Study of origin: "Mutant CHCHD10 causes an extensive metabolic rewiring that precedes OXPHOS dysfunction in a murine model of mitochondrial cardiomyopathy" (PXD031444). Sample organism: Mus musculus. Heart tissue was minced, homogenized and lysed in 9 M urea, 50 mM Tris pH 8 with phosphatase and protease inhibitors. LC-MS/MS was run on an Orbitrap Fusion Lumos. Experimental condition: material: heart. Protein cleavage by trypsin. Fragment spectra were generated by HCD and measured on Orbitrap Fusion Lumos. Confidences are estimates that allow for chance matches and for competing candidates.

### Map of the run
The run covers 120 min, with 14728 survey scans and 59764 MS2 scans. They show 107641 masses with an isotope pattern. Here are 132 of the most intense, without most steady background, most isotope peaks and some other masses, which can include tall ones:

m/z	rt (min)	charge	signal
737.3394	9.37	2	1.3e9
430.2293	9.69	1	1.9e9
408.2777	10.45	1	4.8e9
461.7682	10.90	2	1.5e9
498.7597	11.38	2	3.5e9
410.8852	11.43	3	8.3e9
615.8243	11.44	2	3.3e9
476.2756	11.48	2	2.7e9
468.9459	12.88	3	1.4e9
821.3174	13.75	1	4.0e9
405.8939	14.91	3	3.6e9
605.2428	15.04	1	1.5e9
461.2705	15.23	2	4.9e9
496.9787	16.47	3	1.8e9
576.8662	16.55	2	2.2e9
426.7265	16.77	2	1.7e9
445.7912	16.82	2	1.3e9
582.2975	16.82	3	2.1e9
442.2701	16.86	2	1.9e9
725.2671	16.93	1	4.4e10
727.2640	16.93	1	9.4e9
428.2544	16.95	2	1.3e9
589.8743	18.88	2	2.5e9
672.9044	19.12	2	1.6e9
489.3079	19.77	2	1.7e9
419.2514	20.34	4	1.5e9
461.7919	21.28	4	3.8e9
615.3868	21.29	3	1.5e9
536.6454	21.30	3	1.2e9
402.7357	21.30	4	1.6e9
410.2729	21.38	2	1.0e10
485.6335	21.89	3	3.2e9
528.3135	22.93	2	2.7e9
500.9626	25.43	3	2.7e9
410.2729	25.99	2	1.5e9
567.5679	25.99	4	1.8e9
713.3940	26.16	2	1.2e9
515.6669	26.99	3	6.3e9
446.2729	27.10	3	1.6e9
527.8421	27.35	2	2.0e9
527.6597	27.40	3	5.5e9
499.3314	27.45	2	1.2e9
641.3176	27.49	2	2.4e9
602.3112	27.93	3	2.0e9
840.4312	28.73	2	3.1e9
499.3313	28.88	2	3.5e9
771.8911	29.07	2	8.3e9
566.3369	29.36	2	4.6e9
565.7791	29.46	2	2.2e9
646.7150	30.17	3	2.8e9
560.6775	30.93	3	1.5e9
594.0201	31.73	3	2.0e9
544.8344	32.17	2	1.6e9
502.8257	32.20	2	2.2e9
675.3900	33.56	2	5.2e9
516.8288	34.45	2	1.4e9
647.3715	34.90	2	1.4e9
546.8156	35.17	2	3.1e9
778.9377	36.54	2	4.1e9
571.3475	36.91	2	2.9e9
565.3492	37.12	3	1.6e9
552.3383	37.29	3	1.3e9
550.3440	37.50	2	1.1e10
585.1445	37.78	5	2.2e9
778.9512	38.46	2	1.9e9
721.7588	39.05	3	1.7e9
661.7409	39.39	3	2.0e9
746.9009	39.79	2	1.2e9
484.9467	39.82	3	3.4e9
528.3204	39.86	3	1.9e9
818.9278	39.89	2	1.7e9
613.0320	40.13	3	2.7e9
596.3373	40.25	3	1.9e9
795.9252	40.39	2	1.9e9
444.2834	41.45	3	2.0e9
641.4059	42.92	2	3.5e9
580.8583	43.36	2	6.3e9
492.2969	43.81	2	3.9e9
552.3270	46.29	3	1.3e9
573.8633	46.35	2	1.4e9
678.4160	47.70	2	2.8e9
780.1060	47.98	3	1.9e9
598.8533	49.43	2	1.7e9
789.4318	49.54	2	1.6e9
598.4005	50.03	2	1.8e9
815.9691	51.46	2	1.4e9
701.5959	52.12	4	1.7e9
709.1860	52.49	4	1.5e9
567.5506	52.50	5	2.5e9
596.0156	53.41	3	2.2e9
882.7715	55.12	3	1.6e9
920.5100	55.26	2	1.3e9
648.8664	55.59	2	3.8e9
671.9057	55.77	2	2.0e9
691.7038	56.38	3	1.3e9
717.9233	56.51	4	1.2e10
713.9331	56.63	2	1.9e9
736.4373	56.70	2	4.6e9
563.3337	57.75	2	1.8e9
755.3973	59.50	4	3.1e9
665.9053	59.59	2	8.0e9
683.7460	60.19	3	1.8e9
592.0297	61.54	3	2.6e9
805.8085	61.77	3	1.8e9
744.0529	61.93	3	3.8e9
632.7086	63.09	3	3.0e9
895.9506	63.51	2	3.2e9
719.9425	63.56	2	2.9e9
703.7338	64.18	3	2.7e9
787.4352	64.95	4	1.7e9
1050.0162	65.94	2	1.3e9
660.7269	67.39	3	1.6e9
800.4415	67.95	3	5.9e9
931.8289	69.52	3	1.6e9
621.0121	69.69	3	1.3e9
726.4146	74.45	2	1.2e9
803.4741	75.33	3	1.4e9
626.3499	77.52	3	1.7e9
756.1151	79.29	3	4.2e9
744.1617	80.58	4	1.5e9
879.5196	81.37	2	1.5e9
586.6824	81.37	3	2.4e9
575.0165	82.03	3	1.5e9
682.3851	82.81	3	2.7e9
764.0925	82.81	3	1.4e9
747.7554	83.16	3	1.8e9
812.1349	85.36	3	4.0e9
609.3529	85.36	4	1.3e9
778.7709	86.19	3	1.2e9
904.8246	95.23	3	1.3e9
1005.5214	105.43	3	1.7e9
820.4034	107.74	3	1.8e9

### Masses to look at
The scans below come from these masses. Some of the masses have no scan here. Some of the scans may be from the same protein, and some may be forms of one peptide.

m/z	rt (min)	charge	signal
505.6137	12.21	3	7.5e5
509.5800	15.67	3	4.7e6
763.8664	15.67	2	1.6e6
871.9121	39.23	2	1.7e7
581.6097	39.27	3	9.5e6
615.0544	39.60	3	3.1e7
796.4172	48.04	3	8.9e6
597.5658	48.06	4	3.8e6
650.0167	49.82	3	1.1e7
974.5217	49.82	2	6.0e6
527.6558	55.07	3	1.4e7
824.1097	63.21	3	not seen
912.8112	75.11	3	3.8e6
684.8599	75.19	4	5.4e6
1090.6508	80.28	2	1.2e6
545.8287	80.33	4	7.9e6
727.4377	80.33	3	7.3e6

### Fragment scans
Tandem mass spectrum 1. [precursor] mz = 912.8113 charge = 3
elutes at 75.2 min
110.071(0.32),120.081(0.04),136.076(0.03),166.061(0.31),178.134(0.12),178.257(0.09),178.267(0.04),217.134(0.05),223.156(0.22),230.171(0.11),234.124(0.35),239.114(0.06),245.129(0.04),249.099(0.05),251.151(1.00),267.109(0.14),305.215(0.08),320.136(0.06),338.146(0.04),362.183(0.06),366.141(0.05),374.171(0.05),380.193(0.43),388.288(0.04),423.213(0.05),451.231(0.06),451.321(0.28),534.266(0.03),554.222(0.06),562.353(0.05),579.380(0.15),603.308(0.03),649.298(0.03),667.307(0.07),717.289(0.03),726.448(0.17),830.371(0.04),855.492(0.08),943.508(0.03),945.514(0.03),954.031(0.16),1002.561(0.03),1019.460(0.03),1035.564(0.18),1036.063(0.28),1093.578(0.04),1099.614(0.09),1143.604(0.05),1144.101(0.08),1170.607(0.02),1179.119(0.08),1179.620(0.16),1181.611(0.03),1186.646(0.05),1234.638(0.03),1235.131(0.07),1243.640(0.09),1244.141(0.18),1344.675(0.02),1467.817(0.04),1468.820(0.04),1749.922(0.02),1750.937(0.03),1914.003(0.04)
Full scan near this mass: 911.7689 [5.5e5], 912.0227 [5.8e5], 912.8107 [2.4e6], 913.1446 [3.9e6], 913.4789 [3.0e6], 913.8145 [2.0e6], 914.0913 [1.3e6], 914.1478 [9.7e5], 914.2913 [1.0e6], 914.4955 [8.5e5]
Putative IDs:
  LHEATDYPWRPALSPFEFQK[TMTpro] (0.99)
From: Laminin subunit gamma-1 (Lamc1, P02468)
Peak assignments:
* 110.071 = H immonium
* 120.081 = F immonium
* 136.076 = Y immonium
* 217.134 = internal-PF-CO
* 223.156 = a2
* 239.114 = internal-HE-CO
* 245.129 = internal-PF
* 249.099 = internal-HE-H2O
* 251.151 = b2
* 267.109 = internal-HE
* 305.215 = cleaved tag
* 320.136 = internal-HEA-H2O
* 338.146 = internal-HEA
* 362.183 = b3-H2O
* 374.171 = internal-PFE
* 380.193 = b3
* 451.231 = b4
* 451.321 = y1
* 534.266 = b5-H2O
* 562.353 = y2-NH3
* 579.380 = y2
* 603.308 = internal-YPWR
* 649.298 = b6-H2O
* 667.307 = b6
* 726.448 = y3
* 830.371 = b7
* 855.492 = y4
* 945.514 = y13-NH3²⁺
* 954.031 = y13²⁺
* 1002.561 = y5
* 1035.564 = y14²⁺
* 1036.063 = y14²⁺ 13C
* 1099.614 = y6
* 1143.604 = y16²⁺
* 1144.101 = y16²⁺ 13C
* 1170.607 = y17-NH3²⁺
* 1179.119 = y17²⁺
* 1179.620 = y17²⁺ 13C
* 1186.646 = y7
* 1234.638 = y18-H2O²⁺
* 1235.131 = y18-NH3²⁺
* 1243.640 = y18²⁺
* 1244.141 = y18²⁺ 13C
* 1467.817 = y10
* 1468.820 = y10 13C

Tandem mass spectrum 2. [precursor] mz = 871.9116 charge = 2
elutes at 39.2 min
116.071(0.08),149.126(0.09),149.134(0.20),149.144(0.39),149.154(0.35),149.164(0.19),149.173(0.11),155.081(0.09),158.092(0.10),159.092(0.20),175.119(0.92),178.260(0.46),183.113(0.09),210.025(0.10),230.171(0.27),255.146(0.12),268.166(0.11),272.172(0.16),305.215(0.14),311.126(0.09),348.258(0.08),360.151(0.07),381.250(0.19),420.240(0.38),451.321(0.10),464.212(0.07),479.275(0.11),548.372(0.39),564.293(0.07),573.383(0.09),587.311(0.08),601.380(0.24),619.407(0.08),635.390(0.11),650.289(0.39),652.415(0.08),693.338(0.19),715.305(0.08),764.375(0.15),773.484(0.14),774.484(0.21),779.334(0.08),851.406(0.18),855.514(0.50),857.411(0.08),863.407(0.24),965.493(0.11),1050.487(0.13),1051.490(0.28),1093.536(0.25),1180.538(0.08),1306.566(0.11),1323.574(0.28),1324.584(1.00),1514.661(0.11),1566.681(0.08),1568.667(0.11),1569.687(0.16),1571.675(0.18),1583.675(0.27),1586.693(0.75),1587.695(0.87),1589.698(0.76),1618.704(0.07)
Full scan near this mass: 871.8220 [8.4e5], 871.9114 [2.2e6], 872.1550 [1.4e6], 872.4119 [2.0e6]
Putative IDs:
  [TMTpro]-DGSEASLEWSSDR (0.99)
From: Laminin subunit gamma-1 (Lamc1, P02468)
Peak assignments:
* 158.092 = y1-NH3
* 159.092 = W immonium
* 175.119 = y1
* 305.215 = cleaved tag
* 360.151 = y3-NH3
* 420.240 = b1
* 464.212 = y4
* 564.293 = b3
* 650.289 = y5
* 693.338 = b4
* 764.375 = b5
* 779.334 = y6
* 851.406 = b6
* 863.407 = parent-NH3²⁺
* 1050.487 = y9
* 1093.536 = b8
* 1306.566 = y12-NH3
* 1323.574 = y12

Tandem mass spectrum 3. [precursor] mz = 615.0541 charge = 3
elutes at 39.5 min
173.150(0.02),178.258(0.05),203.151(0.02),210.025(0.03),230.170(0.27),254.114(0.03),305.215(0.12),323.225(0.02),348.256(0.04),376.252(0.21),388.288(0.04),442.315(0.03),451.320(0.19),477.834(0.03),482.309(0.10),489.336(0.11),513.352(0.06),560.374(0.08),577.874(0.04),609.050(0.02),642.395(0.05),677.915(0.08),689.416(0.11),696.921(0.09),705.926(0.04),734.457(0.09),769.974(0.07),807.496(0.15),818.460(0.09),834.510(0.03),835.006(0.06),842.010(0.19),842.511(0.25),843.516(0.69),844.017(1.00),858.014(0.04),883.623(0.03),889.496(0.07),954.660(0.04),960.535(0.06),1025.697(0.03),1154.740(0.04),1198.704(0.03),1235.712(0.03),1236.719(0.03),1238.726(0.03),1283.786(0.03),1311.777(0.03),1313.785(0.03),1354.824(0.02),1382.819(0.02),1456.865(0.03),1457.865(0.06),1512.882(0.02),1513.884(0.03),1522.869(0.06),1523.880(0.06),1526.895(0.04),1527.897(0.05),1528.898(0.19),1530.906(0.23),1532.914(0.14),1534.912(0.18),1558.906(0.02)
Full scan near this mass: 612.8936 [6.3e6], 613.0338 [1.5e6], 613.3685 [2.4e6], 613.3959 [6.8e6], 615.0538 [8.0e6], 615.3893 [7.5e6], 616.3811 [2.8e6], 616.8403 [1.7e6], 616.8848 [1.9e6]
Putative IDs:
  [TMTpro]-ALAEEAAK[TMTpro]K[TMTpro] (0.99)
From: Laminin subunit gamma-1 (Lamc1, P02468)
Peak assignments:
* 305.215 = cleaved tag
* 348.256 = a1
* 376.252 = b1
* 442.315 = y2²⁺
* 451.320 = y1
* 477.834 = y3²⁺
* 489.336 = b2
* 513.352 = y4²⁺
* 560.374 = b3
* 577.874 = y5²⁺
* 609.050 = parent-H2O³⁺
* 642.395 = y6²⁺
* 677.915 = y7²⁺
* 689.416 = b4
* 696.921 = b8²⁺
* 734.457 = y8²⁺
* 818.460 = b5
* 883.623 = y2
* 889.496 = b6
* 954.660 = y3
* 960.535 = b7
* 1025.697 = y4
* 1154.740 = y5
* 1283.786 = y6
* 1354.824 = y7

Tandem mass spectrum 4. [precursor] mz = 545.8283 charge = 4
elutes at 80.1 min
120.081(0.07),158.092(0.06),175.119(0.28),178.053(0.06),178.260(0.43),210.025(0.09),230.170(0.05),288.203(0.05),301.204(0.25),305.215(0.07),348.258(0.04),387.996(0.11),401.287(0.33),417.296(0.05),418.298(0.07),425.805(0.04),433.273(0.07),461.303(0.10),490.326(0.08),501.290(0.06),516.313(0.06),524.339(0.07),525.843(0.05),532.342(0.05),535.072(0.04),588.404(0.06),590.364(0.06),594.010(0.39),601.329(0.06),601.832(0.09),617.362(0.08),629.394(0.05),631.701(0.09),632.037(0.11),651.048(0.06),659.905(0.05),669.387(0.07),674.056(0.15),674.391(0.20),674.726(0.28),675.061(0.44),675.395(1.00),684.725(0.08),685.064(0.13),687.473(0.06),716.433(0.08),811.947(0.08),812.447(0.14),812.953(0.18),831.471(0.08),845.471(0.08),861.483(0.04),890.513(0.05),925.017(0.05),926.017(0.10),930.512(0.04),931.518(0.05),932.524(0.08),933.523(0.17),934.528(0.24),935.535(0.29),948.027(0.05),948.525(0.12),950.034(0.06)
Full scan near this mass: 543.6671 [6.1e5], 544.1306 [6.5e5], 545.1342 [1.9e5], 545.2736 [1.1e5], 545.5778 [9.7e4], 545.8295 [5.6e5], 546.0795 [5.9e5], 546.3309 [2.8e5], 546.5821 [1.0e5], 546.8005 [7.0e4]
Putative IDs:
  [TMTpro]-LK[TMTpro]EAEREVTDLLR (0.99)
From: Laminin subunit gamma-1 (Lamc1, P02468)
Peak assignments:
* 158.092 = y1-NH3
* 175.119 = y1
* 288.203 = y2
* 305.215 = cleaved tag
* 401.287 = y3
* 418.298 = b1
* 425.805 = b2²⁺
* 490.326 = b3²⁺
* 501.290 = y8²⁺
* 516.313 = y4
* 525.843 = b4²⁺
* 590.364 = b5²⁺
* 594.010 = b10³⁺
* 601.329 = y10²⁺
* 601.832 = y10²⁺ 13C
* 617.362 = y5
* 631.701 = b11³⁺
* 632.037 = b11³⁺ 13C
* 659.905 = b6-NH3²⁺
* 716.433 = y6
* 845.471 = y7
* 890.513 = b10²⁺

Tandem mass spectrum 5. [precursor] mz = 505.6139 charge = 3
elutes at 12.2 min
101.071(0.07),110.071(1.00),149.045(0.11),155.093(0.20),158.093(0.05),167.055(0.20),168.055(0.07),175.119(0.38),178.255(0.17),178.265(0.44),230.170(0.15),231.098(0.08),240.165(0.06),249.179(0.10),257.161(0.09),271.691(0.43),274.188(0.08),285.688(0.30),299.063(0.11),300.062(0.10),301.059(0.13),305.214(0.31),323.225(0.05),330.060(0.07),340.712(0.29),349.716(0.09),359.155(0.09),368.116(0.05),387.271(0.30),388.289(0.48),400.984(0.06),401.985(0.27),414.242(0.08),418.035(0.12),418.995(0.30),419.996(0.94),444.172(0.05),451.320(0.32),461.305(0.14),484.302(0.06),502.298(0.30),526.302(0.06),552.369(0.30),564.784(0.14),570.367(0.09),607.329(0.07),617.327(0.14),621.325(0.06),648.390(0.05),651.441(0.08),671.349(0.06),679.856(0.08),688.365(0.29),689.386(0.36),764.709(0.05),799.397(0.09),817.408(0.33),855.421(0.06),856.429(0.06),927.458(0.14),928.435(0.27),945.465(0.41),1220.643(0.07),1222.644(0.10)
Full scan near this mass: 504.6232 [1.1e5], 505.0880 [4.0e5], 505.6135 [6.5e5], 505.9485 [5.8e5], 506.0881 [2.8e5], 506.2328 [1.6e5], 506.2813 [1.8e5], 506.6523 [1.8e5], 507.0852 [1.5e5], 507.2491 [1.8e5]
Putative IDs:
  HK[TMTpro]QEADDIVR (0.99)
From: Laminin subunit gamma-1 (Lamc1, P02468)
Peak assignments:
* 101.071 = Q immonium
* 110.071 = H immonium
* 158.093 = y1-NH3
* 175.119 = y1
* 257.161 = y2-NH3
* 274.188 = y2
* 285.688 = b2²⁺
* 305.214 = cleaved tag
* 340.712 = b3-H2O²⁺
* 349.716 = b3²⁺
* 387.271 = y3
* 414.242 = b4²⁺
* 444.172 = internal-QEAD
* 502.298 = y4
* 564.784 = b7²⁺
* 570.367 = b2
* 617.327 = y5
* 621.325 = b8²⁺
* 688.365 = y6
* 689.386 = y9²⁺
* 799.397 = y7-H2O
* 817.408 = y7
* 927.458 = y8-H2O
* 928.435 = y8-NH3
* 945.465 = y8

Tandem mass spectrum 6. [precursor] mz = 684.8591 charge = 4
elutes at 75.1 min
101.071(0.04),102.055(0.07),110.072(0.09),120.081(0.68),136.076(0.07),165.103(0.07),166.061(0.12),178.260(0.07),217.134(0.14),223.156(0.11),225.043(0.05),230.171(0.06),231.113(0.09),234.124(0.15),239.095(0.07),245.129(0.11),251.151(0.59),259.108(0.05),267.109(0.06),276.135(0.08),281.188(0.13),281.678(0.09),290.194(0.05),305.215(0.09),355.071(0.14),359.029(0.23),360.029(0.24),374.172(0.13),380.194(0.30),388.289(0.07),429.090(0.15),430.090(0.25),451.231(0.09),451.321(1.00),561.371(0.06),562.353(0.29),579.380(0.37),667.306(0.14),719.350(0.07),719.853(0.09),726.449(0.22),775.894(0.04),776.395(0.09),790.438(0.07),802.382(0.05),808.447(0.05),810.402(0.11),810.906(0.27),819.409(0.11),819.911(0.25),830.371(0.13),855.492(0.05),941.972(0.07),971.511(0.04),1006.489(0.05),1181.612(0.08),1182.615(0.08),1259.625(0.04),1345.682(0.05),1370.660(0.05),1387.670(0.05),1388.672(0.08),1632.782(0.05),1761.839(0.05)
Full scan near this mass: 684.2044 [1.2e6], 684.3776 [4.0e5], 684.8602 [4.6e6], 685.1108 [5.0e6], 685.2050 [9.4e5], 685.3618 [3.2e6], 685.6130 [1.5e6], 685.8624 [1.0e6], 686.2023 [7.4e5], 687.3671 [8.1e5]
The same neutral mass as scan 1, at another charge and at about the same time. The peaks in common include that scan's b3, b4, b6, b7, y1, y2, y3 and y4.
Putative IDs:
  LHEATDYPWRPALSPFEFQK[TMTpro] (0.99)
From: Laminin subunit gamma-1 (Lamc1, P02468)
Peak assignments:
* 101.071 = Q immonium
* 102.055 = E immonium
* 110.072 = H immonium
* 120.081 = F immonium
* 136.076 = Y immonium
* 217.134 = internal-PF-CO
* 223.156 = a2
* 245.129 = internal-PF
* 251.151 = b2
* 267.109 = internal-HE
* 276.135 = internal-FQ
* 281.678 = y2-NH3²⁺
* 290.194 = y2²⁺
* 305.215 = cleaved tag
* 374.172 = internal-PFE
* 380.194 = b3
* 451.231 = b4
* 451.321 = y1
* 561.371 = y2-H2O
* 562.353 = y2-NH3
* 579.380 = y2
* 667.306 = b6
* 719.350 = b12²⁺
* 719.853 = b12²⁺ 13C
* 726.449 = y3
* 775.894 = b13²⁺
* 810.402 = b14-H2O²⁺
* 819.409 = b14²⁺
* 830.371 = b7
* 855.492 = y4

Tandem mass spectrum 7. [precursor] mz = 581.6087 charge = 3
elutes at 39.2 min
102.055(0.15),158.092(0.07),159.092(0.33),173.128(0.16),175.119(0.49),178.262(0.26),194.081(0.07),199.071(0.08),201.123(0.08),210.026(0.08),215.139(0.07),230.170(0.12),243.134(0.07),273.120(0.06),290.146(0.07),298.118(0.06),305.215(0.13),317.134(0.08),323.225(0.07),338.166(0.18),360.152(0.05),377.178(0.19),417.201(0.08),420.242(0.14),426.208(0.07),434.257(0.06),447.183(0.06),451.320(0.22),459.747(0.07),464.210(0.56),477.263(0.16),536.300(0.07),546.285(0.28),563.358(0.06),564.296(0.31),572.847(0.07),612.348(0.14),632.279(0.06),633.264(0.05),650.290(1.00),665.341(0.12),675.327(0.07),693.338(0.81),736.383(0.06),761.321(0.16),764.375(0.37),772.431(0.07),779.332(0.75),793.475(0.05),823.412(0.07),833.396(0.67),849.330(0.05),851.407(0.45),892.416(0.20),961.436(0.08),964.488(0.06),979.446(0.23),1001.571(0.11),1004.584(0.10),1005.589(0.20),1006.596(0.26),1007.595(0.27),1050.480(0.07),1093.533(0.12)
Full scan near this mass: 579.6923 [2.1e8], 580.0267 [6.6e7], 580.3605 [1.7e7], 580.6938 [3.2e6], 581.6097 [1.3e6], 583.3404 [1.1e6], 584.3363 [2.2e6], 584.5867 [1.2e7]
Same neutral mass as scan 2, at another charge and at about the same time. Shared peaks include scan 2's b5, b6, b8, y1, y4, y5, y6 and y9.
Putative IDs:
  [TMTpro]-DGSEASLEWSSDR (0.99)
From: Laminin subunit gamma-1 (Lamc1, P02468)
Peak assignments:
* 102.055 = E immonium
* 158.092 = y1-NH3
* 159.092 = W immonium
* 173.128 = internal-SL-CO
* 175.119 = y1
* 201.123 = internal-SL
* 215.139 = internal-LE-CO
* 243.134 = internal-LE
* 273.120 = y2-NH3
* 290.146 = y2
* 305.215 = cleaved tag
* 317.134 = y5-NH3²⁺
* 360.152 = y3-NH3
* 377.178 = y3
* 420.242 = b1
* 447.183 = y4-NH3
* 464.210 = y4
* 477.263 = b2
* 536.300 = a3
* 546.285 = b3-H2O
* 564.296 = b3
* 632.279 = y5-H2O
* 633.264 = y5-NH3
* 650.290 = y5
* 665.341 = a4
* 675.327 = b4-H2O
* 693.338 = b4
* 736.383 = a5
* 761.321 = y6-H2O
* 764.375 = b5
* 779.332 = y6
* 823.412 = a6
* 833.396 = b6-H2O
* 851.407 = b6
* 892.416 = y7
* 961.436 = y8-H2O
* 964.488 = b7
* 979.446 = y8
* 1050.480 = y9
* 1093.533 = b8

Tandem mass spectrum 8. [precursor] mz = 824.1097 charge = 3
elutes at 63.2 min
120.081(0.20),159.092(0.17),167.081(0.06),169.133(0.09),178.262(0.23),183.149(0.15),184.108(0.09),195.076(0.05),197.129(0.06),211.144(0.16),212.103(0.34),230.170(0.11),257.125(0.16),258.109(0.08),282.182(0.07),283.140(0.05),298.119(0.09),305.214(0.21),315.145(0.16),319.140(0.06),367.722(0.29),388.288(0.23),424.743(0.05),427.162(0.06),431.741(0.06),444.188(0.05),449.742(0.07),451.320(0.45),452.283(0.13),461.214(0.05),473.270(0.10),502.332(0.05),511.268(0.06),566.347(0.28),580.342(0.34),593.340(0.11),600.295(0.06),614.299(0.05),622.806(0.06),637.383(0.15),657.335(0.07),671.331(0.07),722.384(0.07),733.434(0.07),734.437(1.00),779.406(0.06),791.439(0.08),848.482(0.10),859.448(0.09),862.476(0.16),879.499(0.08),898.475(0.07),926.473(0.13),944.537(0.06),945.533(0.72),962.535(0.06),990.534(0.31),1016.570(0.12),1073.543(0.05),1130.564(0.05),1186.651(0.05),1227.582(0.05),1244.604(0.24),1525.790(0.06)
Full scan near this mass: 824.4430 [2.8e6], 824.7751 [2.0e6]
Putative IDs:
  C[Carbamidomethyl]K[TMTpro]EGFFGNPLAPNPADK[TMTpro] (0.99)
From: Laminin subunit gamma-1 (Lamc1, P02468)
Peak assignments:
* 120.081 = F immonium
* 183.149 = internal-PL-CO
* 184.108 = internal-NP-CO
* 211.144 = internal-PL
* 212.103 = internal-NP
* 282.182 = internal-PLA
* 283.140 = internal-APN
* 305.214 = cleaved tag
* 319.140 = internal-FGN
* 367.722 = y4²⁺
* 424.743 = y5²⁺
* 451.320 = y1
* 473.270 = y6²⁺
* 566.347 = y2
* 593.340 = b2
* 614.299 = b8-NH3²⁺
* 622.806 = b8²⁺
* 637.383 = y3
* 671.331 = b9²⁺
* 722.384 = b3
* 734.437 = y4
* 779.406 = b4
* 848.482 = y5
* 898.475 = a5
* 926.473 = b5
* 945.533 = y6
* 1016.570 = y7
* 1073.543 = b6
* 1130.564 = b7
* 1227.582 = b8-NH3
* 1244.604 = b8
* 1525.790 = b11

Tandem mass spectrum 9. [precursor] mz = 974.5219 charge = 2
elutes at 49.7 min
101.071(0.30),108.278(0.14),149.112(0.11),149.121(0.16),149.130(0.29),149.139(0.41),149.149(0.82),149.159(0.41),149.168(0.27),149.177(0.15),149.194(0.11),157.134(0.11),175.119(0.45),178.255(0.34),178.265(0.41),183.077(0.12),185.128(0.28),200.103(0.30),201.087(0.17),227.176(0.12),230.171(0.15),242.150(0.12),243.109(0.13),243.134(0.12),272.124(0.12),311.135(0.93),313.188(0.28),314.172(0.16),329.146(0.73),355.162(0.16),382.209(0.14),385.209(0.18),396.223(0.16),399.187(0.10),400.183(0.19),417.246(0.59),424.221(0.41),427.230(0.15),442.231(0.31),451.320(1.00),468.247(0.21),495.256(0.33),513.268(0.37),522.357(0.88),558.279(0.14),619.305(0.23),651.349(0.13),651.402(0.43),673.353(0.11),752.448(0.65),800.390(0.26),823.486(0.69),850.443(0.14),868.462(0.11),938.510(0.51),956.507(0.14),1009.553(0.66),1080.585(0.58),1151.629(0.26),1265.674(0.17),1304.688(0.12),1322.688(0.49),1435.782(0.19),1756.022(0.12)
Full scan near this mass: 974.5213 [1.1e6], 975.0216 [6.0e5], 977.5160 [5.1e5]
Putative IDs:
  EAQLALGNAAADATEAK[TMTpro] (0.99)
From: Laminin subunit gamma-1 (Lamc1, P02468)
Peak assignments:
* 101.071 = Q immonium
* 157.134 = internal-LA-CO
* 183.077 = b2-H2O
* 185.128 = internal-LA
* 200.103 = internal-AQ
* 201.087 = b2
* 242.150 = internal-QL
* 243.109 = internal-GNA
* 311.135 = b3-H2O
* 313.188 = internal-AQL
* 329.146 = b3
* 424.221 = b4-H2O
* 442.231 = b4
* 451.320 = y1
* 495.256 = b5-H2O
* 513.268 = b5
* 522.357 = y2
* 651.402 = y3
* 752.448 = y4
* 823.486 = y5
* 850.443 = b9-H2O
* 868.462 = b9
* 938.510 = y6
* 1009.553 = y7
* 1080.585 = y8
* 1151.629 = y9
* 1265.674 = y10
* 1304.688 = y11-H2O
* 1322.688 = y11
* 1435.782 = y12

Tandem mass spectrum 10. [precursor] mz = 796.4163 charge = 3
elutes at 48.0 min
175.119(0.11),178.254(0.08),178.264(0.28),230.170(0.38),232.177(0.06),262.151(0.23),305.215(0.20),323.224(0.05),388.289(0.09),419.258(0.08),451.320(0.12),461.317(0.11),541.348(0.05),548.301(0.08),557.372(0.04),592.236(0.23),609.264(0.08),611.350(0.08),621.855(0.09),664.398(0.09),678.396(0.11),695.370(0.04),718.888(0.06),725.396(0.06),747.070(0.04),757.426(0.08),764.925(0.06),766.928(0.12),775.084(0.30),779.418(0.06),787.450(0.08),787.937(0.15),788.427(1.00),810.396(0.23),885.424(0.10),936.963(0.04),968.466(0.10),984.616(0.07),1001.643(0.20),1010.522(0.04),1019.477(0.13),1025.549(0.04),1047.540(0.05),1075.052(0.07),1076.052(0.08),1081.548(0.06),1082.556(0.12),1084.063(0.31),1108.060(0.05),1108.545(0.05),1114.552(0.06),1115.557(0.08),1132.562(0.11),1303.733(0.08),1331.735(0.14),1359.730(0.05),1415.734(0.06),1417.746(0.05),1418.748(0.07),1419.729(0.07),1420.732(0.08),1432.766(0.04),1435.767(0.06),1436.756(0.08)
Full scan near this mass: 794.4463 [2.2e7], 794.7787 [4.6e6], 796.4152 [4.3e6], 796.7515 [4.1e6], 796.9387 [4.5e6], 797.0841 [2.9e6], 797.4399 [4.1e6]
Putative IDs:
  [TMTpro]-NEFDK[TMTpro]LM[Oxidation]C[Carbamidomethyl]NC[Carbamidomethyl]K[TMTpro] (0.90)
From: Laminin subunit gamma-1 (Lamc1, P02468)
Peak assignments:
* 305.215 = cleaved tag
* 419.258 = b1
* 451.320 = y1
* 548.301 = b2
* 611.350 = y2
* 621.855 = b5²⁺
* 678.396 = b6²⁺
* 695.370 = b3
* 725.396 = y3
* 775.084 = parent-CH4SO³⁺
* 810.396 = b4
* 885.424 = y4
* 968.466 = y5-CH4SO
* 1081.548 = y6-CH4SO

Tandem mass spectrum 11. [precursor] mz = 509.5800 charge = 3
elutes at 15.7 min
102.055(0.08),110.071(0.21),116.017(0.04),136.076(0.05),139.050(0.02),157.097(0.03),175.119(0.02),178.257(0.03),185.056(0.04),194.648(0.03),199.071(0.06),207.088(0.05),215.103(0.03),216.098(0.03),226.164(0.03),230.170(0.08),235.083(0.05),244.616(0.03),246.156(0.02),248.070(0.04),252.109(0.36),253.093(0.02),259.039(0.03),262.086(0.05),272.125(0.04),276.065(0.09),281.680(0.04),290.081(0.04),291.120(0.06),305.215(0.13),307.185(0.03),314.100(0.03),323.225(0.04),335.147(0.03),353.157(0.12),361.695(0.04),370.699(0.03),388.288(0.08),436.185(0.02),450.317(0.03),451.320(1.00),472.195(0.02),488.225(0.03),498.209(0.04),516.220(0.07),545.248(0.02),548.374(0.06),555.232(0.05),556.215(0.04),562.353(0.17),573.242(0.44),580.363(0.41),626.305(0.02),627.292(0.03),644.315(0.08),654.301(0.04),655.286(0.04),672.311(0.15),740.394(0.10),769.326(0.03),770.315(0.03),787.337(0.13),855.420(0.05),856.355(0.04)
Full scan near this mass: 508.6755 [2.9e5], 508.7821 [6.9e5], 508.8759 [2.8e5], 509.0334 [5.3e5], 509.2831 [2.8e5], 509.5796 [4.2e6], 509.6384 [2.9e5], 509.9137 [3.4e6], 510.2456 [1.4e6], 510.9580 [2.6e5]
Putative IDs:
  HNTYGVDC[Carbamidomethyl]EK[TMTpro] (0.99)
From: Laminin subunit gamma-1 (Lamc1, P02468)
Peak assignments:
* 102.055 = E immonium
* 110.071 = H immonium
* 136.076 = Y immonium
* 157.097 = internal-GV
* 215.103 = internal-VD
* 216.098 = internal-NT
* 226.164 = y1²⁺
* 235.083 = b2-NH3
* 248.070 = internal-DC[Carbamidomethyl]-CO
* 252.109 = b2
* 262.086 = internal-C[Carbamidomethyl]E-CO
* 272.125 = internal-GVD
* 276.065 = internal-DC[Carbamidomethyl]
* 281.680 = y2-H2O²⁺
* 290.081 = internal-C[Carbamidomethyl]E
* 305.215 = cleaved tag
* 335.147 = b3-H2O
* 353.157 = b3
* 361.695 = y3-H2O²⁺
* 370.699 = y3²⁺
* 436.185 = internal-NTYG
* 451.320 = y1
* 488.225 = a4
* 498.209 = b4-H2O
* 516.220 = b4
* 545.248 = a5
* 555.232 = b5-H2O
* 556.215 = b5-NH3
* 562.353 = y2-H2O
* 573.242 = b5
* 580.363 = y2
* 644.315 = a6
* 654.301 = b6-H2O
* 655.286 = b6-NH3
* 672.311 = b6
* 740.394 = y3
* 769.326 = b7-H2O
* 770.315 = b7-NH3
* 787.337 = b7
* 855.420 = y4

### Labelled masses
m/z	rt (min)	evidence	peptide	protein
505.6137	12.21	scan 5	HK[TMTpro]QEADDIVR	Lamc1
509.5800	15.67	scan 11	HNTYGVDC[Carbamidomethyl]EK[TMTpro]	Lamc1
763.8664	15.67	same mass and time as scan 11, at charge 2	HNTYGVDC[Carbamidomethyl]EK[TMTpro]	Lamc1
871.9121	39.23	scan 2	[TMTpro]-DGSEASLEWSSDR	Lamc1
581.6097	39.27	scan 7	[TMTpro]-DGSEASLEWSSDR	Lamc1
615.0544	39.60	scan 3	[TMTpro]-ALAEEAAK[TMTpro]K[TMTpro]	Lamc1
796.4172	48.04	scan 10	[TMTpro]-NEFDK[TMTpro]LM[Oxidation]C[Carbamidomethyl]NC[Carbamidomethyl]K[TMTpro]	Lamc1
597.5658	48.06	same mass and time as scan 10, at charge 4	[TMTpro]-NEFDK[TMTpro]LM[Oxidation]C[Carbamidomethyl]NC[Carbamidomethyl]K[TMTpro]	Lamc1
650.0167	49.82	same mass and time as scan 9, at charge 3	EAQLALGNAAADATEAK[TMTpro]	Lamc1
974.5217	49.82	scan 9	EAQLALGNAAADATEAK[TMTpro]	Lamc1
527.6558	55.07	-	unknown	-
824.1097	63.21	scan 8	C[Carbamidomethyl]K[TMTpro]EGFFGNPLAPNPADK[TMTpro]	Lamc1
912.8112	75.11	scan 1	LHEATDYPWRPALSPFEFQK[TMTpro]	Lamc1
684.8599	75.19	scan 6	LHEATDYPWRPALSPFEFQK[TMTpro]	Lamc1
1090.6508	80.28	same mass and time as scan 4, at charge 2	[TMTpro]-LK[TMTpro]EAEREVTDLLR	Lamc1
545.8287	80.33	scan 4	[TMTpro]-LK[TMTpro]EAEREVTDLLR	Lamc1
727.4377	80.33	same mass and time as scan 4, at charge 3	[TMTpro]-LK[TMTpro]EAEREVTDLLR	Lamc1

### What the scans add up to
- Scans 1, 2, 3, 4, 5, 6, 7, 8, 9, 10 and 11: 9 peptides of Laminin subunit gamma-1 (Lamc1, P02468). These scans cover residues 296-316, 530-542, 625-644, 862-878, 1073-1085, 1188-1197, 1345-1353 and 1405-1421 of its 1607 residues.